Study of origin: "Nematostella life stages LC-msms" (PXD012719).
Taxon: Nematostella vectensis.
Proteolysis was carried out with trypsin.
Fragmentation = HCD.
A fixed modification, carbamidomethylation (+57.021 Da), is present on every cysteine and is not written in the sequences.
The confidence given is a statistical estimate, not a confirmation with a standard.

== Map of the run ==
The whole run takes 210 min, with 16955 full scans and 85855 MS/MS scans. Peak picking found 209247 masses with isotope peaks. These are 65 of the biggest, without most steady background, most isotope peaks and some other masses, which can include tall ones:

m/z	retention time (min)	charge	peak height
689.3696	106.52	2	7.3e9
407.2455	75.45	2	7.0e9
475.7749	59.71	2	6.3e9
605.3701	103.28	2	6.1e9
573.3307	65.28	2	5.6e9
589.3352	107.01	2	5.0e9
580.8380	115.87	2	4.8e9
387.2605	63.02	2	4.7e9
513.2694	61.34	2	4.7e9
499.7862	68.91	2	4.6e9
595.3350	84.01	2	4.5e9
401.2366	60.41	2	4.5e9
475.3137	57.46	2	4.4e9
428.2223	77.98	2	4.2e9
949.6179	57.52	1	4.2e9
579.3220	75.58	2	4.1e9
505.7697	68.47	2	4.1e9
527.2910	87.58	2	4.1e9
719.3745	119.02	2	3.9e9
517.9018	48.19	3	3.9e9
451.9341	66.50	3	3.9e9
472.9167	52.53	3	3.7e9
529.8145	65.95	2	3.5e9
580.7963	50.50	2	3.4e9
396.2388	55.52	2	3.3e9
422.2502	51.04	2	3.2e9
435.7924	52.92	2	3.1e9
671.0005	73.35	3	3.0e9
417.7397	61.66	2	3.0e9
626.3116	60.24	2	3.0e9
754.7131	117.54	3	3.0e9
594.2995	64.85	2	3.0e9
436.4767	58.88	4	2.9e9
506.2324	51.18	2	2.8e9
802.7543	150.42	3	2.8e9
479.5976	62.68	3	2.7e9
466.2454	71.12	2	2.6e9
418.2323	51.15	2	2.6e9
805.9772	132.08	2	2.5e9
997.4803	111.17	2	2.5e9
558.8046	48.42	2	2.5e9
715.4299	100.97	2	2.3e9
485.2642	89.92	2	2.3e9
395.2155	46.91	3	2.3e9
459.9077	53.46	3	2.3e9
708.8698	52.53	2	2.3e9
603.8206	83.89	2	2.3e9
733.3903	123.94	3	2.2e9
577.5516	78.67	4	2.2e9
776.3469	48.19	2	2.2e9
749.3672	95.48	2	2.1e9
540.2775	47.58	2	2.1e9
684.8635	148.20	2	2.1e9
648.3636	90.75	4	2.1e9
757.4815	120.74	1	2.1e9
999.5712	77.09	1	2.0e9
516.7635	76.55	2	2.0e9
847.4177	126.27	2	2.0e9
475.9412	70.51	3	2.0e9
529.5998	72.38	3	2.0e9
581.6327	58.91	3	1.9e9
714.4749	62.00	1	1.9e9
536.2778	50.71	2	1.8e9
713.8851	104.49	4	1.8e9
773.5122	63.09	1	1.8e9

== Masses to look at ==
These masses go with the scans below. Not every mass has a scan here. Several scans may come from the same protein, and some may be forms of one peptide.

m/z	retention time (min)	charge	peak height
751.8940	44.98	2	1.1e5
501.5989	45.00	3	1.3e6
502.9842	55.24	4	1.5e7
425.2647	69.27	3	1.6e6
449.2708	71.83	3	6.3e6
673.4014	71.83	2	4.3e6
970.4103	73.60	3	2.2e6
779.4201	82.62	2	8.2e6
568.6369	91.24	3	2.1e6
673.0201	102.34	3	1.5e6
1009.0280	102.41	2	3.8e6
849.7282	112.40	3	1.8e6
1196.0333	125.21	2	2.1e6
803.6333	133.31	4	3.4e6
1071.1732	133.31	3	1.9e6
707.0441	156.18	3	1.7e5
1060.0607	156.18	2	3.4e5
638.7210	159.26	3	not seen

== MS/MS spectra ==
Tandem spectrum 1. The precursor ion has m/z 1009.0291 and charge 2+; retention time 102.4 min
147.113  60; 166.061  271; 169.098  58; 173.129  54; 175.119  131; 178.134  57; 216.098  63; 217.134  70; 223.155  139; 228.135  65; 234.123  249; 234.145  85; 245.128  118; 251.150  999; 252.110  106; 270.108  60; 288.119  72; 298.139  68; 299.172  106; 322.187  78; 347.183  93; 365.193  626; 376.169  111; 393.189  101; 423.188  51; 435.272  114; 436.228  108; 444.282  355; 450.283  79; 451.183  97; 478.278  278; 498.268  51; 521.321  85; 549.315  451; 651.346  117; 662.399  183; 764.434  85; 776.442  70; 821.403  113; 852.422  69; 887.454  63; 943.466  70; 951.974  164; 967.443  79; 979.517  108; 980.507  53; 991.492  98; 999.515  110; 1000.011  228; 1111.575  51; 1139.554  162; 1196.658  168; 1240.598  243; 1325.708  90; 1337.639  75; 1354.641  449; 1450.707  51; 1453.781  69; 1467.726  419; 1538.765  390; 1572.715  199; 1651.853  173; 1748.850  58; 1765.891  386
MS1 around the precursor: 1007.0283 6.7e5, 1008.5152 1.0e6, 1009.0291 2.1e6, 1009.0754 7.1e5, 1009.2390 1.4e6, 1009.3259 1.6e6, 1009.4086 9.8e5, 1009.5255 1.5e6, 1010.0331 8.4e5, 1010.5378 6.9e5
Peak labels: 175.12 y1 +R, 322.19 y2 +F, 435.27 y3 +L, 651.35 y5 +SE, 764.43 y6 +L, 979.52 y8 +SQ, 1139.55 y9 +C, 1240.60 y10 +T, 1354.64 y11 +N, 1467.73 y12 +L, 1538.77 y13 +A, 1651.85 y14 +L, 1765.89 y15 +N, 951.97 y16++ +H, 251.15 b2 +IH, 365.19 b3 +N, 478.28 b4 +L, 549.32 b5 +A, 662.40 b6 +L, 776.44 b7 +N, 1450.71 y12-NH3, 1748.85 y15-NH3, 943.47 y16-NH3++, 347.18 b3-H2O, 223.16 a2, 450.28 a4, 521.32 a5, 999.52 prec-H2O++, 1000.01 prec-NH3++, 216.10 NT internal, 228.14 NL internal, 252.11 HN internal, 299.17 NLA internal, 436.23 HNLA internal
Call: IHNLALNTCSQLSELFR via the M+1 peak (fairly confident, 90%)

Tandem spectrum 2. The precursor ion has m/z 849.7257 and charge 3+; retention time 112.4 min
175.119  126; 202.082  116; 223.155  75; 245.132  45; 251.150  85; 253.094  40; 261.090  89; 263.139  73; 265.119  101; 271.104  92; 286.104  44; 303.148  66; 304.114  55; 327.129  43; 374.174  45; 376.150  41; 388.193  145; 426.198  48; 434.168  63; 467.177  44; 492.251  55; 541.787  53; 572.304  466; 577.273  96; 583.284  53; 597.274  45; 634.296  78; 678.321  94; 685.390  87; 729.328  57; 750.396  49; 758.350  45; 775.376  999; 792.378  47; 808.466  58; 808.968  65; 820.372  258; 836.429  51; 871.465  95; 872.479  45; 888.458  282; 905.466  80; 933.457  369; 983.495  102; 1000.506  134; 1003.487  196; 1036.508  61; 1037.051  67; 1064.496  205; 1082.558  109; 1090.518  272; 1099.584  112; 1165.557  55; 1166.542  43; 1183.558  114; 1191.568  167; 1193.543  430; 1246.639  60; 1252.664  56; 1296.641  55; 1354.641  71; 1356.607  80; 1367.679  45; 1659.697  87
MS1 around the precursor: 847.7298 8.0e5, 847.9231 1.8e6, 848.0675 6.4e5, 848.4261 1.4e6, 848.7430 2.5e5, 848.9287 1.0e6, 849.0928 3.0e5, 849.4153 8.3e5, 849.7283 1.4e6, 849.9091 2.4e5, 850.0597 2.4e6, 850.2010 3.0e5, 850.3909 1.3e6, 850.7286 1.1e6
Peak labels: 175.12 y1 +R, 678.32 y5, 775.38 y6 +P, 388.19 y6++, 888.46 y7 +L, 1003.49 y8 +D, 1090.52 y9 +S, 1191.57 y10 +T, 1354.64 y11 +Y, 577.27 b4, 634.30 b5 +G, 820.37 b6 +W, 933.46 b7 +L, 1064.50 b8 +M, 1193.54 b9 +E, 597.27 b9++, 1356.61 b10 +Y, 729.33 b11++ +T, 1659.70 b13 +SD, 758.35 y6-NH3, 303.15 b2-NH3, 792.38 a6, 905.47 a7, 1036.51 a8, 245.13 LM internal, 261.09 ME internal, 265.12 YT internal, 286.10 TSD-H2O internal, 304.11 TSD internal, 374.17 LME internal, 467.18 YTSD internal
Call: RYEQGWLMEYTSDLPTCIER (confident, 99%)

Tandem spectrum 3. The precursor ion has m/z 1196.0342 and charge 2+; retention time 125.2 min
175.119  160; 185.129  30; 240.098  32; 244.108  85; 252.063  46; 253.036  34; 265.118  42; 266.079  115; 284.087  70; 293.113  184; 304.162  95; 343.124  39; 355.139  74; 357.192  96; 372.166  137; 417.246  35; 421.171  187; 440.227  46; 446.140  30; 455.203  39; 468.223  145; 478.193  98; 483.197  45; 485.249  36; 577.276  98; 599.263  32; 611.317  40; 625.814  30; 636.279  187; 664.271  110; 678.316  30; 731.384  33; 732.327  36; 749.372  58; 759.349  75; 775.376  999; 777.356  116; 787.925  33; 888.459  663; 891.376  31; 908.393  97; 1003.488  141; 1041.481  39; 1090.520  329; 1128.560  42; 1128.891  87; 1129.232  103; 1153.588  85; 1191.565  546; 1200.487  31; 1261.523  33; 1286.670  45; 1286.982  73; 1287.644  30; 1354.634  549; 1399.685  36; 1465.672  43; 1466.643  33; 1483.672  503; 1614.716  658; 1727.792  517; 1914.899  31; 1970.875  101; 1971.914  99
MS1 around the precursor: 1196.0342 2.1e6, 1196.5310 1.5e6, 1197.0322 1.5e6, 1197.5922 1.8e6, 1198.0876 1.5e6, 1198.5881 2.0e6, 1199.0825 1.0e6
Relative to scan 2, this peptide measures about 156.10 Da lighter. Recurring here: that scan's y1, y6, y7, y8, y9, y10 and y11. Moved by the same mass: that scan's b4 to 421.17 (b3 here), b5 to 478.19 (b4 here), b6 to 664.27 (b5 here), b7 to 777.36 (b6 here), b8 to 908.39 (b7 here).
Peak labels: 175.12 y1 +R, 304.16 y2 +E, 417.25 y3 +I, 577.28 y4 +C, 775.38 y6 +PT, 888.46 y7 +L, 1003.49 y8 +D, 1090.52 y9 +S, 1191.57 y10 +T, 1354.63 y11 +Y, 1483.67 y12 +E, 1614.72 y13 +M, 1727.79 y14 +L, 293.11 b2 +YE, 421.17 b3 +Q, 478.19 b4 +G, 664.27 b5 +W, 777.36 b6 +L, 908.39 b7 +M, 1465.67 y12-H2O, 1466.64 y12-NH3, 759.35 b6-H2O, 891.38 b7-NH3, 265.12 a2, 636.28 a5, 244.11 GW internal, 357.19 GWL internal, 372.17 QGW internal, 485.25 QGWL internal
Call: YEQGWLMEYTSDLPTCIER (confident, 99%)

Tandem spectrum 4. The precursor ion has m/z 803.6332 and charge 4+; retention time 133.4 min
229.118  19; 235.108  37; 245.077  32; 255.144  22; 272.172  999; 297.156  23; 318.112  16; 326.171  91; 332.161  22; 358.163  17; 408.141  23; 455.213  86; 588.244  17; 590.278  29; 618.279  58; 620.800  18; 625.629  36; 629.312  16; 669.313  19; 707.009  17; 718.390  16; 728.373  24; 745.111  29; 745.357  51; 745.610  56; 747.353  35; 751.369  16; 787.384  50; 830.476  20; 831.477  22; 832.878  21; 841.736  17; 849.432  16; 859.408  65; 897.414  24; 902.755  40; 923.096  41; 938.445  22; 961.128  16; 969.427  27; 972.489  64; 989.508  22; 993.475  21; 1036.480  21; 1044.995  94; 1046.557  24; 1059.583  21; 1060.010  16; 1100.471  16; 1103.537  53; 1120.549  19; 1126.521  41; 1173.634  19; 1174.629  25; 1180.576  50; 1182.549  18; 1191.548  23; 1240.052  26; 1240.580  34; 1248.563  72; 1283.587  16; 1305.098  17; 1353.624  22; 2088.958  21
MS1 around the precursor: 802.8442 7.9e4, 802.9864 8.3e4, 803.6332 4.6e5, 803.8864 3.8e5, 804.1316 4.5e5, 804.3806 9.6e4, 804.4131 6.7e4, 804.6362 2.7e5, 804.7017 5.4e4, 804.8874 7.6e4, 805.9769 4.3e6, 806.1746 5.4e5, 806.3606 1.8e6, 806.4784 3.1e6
Peak labels: 272.17 y2 +PR, 728.37 y6, 859.41 y7 +M, 972.49 y8 +I, 1103.54 y9 +M, 1240.58 y10 +H, 620.80 y10++, 849.43 y15++, 1180.58 y21++, 787.38 y21+++, 841.74 y22+++ +Y, 923.10 y24+++ +DE, 745.11 y26++++ +PI, 235.11 b2 +AY, 332.16 b3 +P, 747.35 b20+++, 255.14 y2-NH3, 1353.62 y11-H2O, 229.12 ID internal, 245.08 DE internal, 297.16 PAQ internal, 326.17 PID internal, 358.16 IDE internal, 408.14 DEY internal, 455.21 PIDE internal, 618.28 PIDEY internal, 745.36 y26++++ iso1, 745.61 y26++++ iso2
Call: AYPIDEYPAQTHQAAAIMHMIMNNLDPR (fairly confident, 90%)

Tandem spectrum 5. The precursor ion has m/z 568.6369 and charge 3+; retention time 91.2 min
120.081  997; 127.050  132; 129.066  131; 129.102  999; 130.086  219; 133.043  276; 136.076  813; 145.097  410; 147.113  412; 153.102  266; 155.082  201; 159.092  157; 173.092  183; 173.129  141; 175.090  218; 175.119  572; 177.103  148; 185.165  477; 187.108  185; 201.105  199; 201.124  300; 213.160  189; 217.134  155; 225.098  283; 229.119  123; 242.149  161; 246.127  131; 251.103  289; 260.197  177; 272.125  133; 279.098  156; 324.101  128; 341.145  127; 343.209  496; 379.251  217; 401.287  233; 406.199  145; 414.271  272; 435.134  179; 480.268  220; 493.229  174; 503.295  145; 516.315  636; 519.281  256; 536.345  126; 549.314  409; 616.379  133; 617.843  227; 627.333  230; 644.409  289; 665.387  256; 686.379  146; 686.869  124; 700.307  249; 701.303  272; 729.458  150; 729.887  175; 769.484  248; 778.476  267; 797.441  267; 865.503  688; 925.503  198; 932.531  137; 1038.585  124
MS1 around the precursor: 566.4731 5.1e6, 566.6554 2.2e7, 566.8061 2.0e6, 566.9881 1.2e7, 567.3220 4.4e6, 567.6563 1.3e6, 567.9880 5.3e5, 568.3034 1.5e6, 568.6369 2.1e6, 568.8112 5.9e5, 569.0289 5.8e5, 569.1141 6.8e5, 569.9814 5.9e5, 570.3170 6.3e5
Peak labels: 175.12 y1 +R, 343.21 y3 +PA, 480.27 y4 +H, 627.33 y5 +F, 797.44 y7 +GI, 925.50 y8 +Q, 1038.59 y9 +L, 213.16 b2 +VL, 185.17 a2, 120.08 immonium F, 133.04 immonium C(cam), 136.08 immonium Y
Call: VLQYCLQGIFHPAR via the M+2 peak (confident, 99%)

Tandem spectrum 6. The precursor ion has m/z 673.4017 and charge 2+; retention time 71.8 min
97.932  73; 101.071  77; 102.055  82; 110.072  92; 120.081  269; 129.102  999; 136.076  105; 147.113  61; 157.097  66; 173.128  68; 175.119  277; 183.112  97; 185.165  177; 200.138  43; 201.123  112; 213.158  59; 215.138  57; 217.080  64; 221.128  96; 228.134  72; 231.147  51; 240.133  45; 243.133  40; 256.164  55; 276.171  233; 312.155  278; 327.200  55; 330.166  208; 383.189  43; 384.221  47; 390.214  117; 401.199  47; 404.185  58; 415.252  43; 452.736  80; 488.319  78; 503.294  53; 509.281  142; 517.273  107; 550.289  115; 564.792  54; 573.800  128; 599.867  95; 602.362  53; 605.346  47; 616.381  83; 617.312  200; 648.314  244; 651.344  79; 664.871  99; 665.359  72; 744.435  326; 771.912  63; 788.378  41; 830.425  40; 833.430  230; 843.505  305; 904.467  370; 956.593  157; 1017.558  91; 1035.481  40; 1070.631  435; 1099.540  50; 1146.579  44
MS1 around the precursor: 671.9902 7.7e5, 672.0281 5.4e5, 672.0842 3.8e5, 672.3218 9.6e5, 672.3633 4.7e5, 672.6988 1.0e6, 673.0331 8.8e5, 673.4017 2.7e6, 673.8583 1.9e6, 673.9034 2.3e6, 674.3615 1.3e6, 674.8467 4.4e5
Peak labels: 175.12 y1 +R, 488.32 y4 +SLL, 616.38 y5 +Q, 744.44 y6 +Q, 843.51 y7 +V, 956.59 y8 +L, 1070.63 y9 +N, 599.87 y10++ +K, 276.17 b2 +FK, 390.21 b3 +N, 503.29 b4 +L, 602.36 b5 +V, 101.07 immonium Q, 120.08 immonium F
Call: FKNLVQQSLLR (confident, 99%)

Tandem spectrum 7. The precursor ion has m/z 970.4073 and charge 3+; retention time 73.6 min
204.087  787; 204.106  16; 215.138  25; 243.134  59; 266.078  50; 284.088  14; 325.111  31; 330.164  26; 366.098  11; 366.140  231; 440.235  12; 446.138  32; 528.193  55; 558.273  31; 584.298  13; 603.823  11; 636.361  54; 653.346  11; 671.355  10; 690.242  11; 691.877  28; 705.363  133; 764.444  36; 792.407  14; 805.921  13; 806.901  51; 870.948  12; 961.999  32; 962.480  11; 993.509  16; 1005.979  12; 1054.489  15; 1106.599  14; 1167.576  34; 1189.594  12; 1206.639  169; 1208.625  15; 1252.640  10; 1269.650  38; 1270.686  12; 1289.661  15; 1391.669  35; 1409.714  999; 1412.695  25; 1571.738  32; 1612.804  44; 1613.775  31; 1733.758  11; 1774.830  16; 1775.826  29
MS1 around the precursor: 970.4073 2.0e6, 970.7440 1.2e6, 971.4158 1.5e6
Peak labels: no ion series assigned
Call: unidentified

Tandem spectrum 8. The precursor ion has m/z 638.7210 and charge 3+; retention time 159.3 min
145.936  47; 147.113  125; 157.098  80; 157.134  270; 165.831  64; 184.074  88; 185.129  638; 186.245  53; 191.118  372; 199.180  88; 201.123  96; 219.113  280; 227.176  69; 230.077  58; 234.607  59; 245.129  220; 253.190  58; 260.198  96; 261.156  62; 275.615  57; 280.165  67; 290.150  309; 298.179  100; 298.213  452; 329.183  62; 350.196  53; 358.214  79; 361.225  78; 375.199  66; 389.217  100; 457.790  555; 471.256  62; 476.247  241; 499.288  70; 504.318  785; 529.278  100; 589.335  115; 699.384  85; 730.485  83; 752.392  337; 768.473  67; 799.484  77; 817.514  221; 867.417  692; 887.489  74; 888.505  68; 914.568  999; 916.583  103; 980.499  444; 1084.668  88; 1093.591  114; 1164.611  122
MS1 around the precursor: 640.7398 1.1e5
Peak labels: 147.11 y1 +K, 260.20 y2 +L, 504.32 y4 +PF, 730.49 y6 +LL, 817.51 y7 +S, 914.57 y8 +P, 457.79 y8++, 1084.67 y10 +GI, 219.11 b2 +AF, 290.15 b3 +A, 389.22 b4 +V, 887.49 b10, 699.38 b8-H2O, 191.12 a2, 361.23 a4, 157.13 AL-CO internal, 185.13 AL internal, 199.18 LL-CO internal, 201.12 SL internal, 227.18 LL internal, 245.13 PF internal, 329.18 VASA internal, 358.21 LPF internal
Call: AFAVVASALGIPSLLPFLK (confident, 99%)

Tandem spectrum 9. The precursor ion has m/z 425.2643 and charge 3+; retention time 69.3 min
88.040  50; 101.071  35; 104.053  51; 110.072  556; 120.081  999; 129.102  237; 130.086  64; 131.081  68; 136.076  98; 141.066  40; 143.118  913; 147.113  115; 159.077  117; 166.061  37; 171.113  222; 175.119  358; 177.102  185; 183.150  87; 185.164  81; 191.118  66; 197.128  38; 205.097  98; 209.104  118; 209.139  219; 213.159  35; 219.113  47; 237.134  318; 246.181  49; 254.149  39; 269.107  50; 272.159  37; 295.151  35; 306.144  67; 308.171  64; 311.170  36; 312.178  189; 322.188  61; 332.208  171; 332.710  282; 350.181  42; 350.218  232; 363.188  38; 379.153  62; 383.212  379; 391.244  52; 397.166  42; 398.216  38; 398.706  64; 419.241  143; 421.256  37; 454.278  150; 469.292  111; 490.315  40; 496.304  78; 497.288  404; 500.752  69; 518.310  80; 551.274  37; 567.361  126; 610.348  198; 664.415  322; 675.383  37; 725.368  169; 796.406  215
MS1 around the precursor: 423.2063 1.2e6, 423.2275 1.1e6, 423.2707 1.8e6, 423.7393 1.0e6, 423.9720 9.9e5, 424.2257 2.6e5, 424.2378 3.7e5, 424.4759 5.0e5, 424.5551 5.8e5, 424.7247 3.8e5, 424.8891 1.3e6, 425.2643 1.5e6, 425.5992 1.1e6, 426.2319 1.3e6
Peak labels: 147.11 y1 +K, 246.18 y2 +V, 454.28 y4 +AH, 567.36 y5 +L, 664.42 y6 +P, 332.71 y6++, 237.13 b2 +HV, 350.22 b3 +L, 497.29 b4 +F, 129.10 y1-H2O, 130.09 y1-NH3, 332.21 b3-H2O, 209.14 a2, 469.29 a4, 185.16 VL-CO internal, 209.10 AH internal, 213.16 VL internal, 308.17 AHV internal, 322.19 LAH internal, 419.24 PLAH internal, 421.26 LAHV internal, 518.31 PLAHV internal, 110.07 immonium H, 120.08 immonium F
Call: HVLFIPLAHVK (confident, 99%)

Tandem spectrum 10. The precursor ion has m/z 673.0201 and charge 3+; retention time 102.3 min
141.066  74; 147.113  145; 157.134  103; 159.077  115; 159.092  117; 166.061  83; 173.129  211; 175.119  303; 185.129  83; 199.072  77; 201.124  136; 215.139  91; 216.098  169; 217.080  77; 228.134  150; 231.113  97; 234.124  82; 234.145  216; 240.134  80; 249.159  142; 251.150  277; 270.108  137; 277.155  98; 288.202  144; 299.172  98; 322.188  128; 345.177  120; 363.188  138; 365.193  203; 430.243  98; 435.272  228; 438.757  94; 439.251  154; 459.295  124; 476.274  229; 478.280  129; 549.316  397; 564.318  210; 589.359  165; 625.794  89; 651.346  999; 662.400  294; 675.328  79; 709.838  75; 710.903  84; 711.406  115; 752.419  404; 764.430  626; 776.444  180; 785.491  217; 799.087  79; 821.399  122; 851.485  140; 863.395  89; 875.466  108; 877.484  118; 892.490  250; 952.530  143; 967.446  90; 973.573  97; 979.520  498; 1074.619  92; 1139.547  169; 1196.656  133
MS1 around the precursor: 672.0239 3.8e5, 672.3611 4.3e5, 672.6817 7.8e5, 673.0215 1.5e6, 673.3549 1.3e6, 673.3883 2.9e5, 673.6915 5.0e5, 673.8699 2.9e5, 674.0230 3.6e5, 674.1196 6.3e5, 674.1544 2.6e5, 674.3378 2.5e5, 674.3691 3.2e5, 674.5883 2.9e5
Peak labels: 147.11 y1 +K, 234.15 y2 +S, 363.19 y3 +E, 476.27 y4 +I, 589.36 y5 +L, 752.42 y6 +Y, 851.49 y7 +V, 952.53 y8 +T, 1196.66 y10 +PF, 159.08 b2 +AS, 821.40 b7, 345.18 y3-H2O, 141.07 b2-H2O, 270.11 b3-H2O
Call: ASEYIKEPFTVYLIESK (confident, 99%)
Likely also present: IHNLALNTCSQLSELFR (3+, m/z 672.68): 175.12 y1, 251.15 b2, 322.19 y2, 365.19 b3, 435.27 y3, 478.28 b4, 549.32 b5, 564.32 y4, 651.35 y5, 662.40 b6, 764.43 y6, 776.44 b7, 877.48 b8, 892.49 y7, 979.52 y8, 1139.55 y9

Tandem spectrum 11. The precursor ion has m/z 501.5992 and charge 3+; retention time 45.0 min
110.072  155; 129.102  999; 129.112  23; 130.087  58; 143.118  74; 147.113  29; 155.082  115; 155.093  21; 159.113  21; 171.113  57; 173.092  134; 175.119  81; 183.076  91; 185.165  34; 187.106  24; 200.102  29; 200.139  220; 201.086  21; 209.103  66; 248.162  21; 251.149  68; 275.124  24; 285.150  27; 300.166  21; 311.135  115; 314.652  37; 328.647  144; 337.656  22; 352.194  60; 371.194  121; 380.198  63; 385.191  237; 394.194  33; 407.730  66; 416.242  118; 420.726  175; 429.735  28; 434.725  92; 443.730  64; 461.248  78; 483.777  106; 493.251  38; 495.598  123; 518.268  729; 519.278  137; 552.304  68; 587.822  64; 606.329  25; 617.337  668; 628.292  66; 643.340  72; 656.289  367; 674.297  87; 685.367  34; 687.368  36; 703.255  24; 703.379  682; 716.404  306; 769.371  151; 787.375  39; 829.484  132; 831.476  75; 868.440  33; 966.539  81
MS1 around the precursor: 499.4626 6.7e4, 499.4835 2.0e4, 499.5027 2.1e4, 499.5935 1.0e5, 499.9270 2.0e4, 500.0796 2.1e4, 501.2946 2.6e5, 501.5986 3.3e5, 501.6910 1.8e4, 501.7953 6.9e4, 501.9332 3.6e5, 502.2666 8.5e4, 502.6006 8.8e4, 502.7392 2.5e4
Peak labels: 175.12 y1 +R, 461.25 y4 +SQA, 518.27 y5 +G, 617.34 y6 +V, 716.40 y7 +V, 829.48 y8 +L, 966.54 y9 +H, 483.78 y9++, 552.30 y10++ +H, 587.82 y11++ +A, 687.37 y13++ +AQ, 201.09 b2 +EA, 674.30 b6, 337.66 b6++, 787.38 b7 +L, 394.19 b7++, 443.73 b8++ +V, 300.17 y6-H2O++, 643.34 y12-NH3++, 183.08 b2-H2O, 311.14 b3-H2O, 656.29 b6-H2O, 328.65 b6-H2O++, 769.37 b7-H2O, 385.19 b7-H2O++, 868.44 b8-H2O, 434.73 b8-H2O++, 173.09 a2, 495.60 prec-H2O+++, 200.10 AQ internal, 209.10 AH internal, 251.15 HL internal, 275.12 HH internal, 110.07 immonium H, 129.11 immonium R
Call: EAQAHHLVVGSQAR (confident, 99%)

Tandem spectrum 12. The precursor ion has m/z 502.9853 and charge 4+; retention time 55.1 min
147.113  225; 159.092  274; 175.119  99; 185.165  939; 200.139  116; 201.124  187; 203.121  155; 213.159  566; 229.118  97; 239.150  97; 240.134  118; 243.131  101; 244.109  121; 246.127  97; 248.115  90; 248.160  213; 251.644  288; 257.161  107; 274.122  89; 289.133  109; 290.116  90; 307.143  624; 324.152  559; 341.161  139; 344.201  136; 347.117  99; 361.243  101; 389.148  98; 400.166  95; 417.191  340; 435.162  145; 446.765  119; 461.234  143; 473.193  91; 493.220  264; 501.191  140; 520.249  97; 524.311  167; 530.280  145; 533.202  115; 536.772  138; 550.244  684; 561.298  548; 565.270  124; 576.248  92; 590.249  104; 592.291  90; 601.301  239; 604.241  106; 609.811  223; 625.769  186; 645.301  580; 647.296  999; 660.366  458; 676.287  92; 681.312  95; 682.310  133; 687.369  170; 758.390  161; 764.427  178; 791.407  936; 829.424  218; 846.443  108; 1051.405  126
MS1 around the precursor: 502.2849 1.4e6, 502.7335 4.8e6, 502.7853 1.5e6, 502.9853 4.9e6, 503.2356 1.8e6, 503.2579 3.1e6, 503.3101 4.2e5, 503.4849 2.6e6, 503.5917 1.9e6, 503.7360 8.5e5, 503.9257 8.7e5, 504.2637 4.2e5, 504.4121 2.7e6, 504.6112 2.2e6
Peak labels: no ion series assigned
Call: no reliable match

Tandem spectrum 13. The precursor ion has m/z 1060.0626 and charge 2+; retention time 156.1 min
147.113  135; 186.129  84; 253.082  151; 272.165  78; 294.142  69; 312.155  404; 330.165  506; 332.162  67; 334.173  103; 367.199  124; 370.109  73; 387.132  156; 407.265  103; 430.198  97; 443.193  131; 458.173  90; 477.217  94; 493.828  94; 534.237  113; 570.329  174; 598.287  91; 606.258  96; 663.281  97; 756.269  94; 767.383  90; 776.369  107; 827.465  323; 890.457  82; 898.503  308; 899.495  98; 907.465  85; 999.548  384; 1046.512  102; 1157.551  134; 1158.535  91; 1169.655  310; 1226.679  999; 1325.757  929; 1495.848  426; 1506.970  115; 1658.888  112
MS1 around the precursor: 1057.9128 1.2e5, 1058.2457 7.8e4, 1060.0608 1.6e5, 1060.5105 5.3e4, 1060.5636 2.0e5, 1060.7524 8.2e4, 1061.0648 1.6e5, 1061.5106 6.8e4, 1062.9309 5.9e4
Peak labels: 147.11 y1 +K, 407.27 y3 +FL, 570.33 y4 +Y, 827.47 y7 +GSL, 898.50 y8 +A, 999.55 y9 +T, 1169.66 y11 +GL, 1226.68 y12 +G, 1325.76 y13 +V, 1495.85 y15 +GI, 330.17 b3 +ESL, 312.16 b3-H2O, 443.19 b4-H2O, 606.26 b5-H2O, 663.28 b6-H2O, 776.37 b7-H2O, 332.16 SLM internal, 334.17 YGI internal
Call: ESLMYGIVGGLTAGSLYFLK (confident, 99%)

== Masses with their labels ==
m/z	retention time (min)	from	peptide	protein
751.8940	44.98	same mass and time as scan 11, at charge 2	EAQAHHLVVGSQAR	Urocanate hydratase (A7RNH9)
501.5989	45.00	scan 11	EAQAHHLVVGSQAR	Urocanate hydratase (A7RNH9)
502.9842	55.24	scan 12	not assigned	-
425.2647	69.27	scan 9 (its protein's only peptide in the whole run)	HVLFIPLAHVK	ECT2 PH domain-containing protein (A7T605) (rests on one peptide)
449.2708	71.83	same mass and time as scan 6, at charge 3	FKNLVQQSLLR	Urocanate hydratase (A7RNH9)
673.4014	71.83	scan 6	FKNLVQQSLLR	Urocanate hydratase (A7RNH9)
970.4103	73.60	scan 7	not assigned	-
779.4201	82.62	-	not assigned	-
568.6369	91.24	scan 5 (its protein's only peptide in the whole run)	VLQYCLQGIFHPAR via the M+2 peak	Splicing factor 3B subunit 1 (A7S041) (rests on one peptide)
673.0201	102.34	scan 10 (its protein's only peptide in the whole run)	ASEYIKEPFTVYLIESK	PX domain-containing protein (A7SQP0) (rests on one peptide)
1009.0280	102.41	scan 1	IHNLALNTCSQLSELFR via the M+1 peak	Protein transport protein Sec24C (A7S3D9)
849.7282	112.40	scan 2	RYEQGWLMEYTSDLPTCIER	Urocanate hydratase (A7RNH9)
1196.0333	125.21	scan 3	YEQGWLMEYTSDLPTCIER	Urocanate hydratase (A7RNH9)
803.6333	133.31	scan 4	AYPIDEYPAQTHQAAAIMHMIMNNLDPR	Urocanate hydratase (A7RNH9)
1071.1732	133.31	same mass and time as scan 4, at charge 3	AYPIDEYPAQTHQAAAIMHMIMNNLDPR	Urocanate hydratase (A7RNH9)
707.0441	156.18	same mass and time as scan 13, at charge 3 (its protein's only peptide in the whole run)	ESLMYGIVGGLTAGSLYFLK	Cytochrome c oxidase assembly protein COX20, mitochondrial (A7RIT5) (rests on one peptide)
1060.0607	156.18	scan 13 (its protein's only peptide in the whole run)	ESLMYGIVGGLTAGSLYFLK	Cytochrome c oxidase assembly protein COX20, mitochondrial (A7RIT5) (rests on one peptide)
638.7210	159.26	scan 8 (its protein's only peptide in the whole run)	AFAVVASALGIPSLLPFLK	Splicing factor 3B subunit 1 (A7S041) (rests on one peptide)

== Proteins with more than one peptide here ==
- Scans 2, 3, 4, 6 and 11: 5 peptides of Urocanate hydratase (NEMVEDRAFT_v1g239590, A7RNH9). These scans cover residues 87-114, 280-299, 375-385 and 497-510 of its 676 residues.
- Scans 5 and 8: 2 peptides of Splicing factor 3B subunit 1 (NEMVEDRAFT_v1g241911, A7S041). These scans cover residues 652-670 and 1267-1280 of its 1325 residues.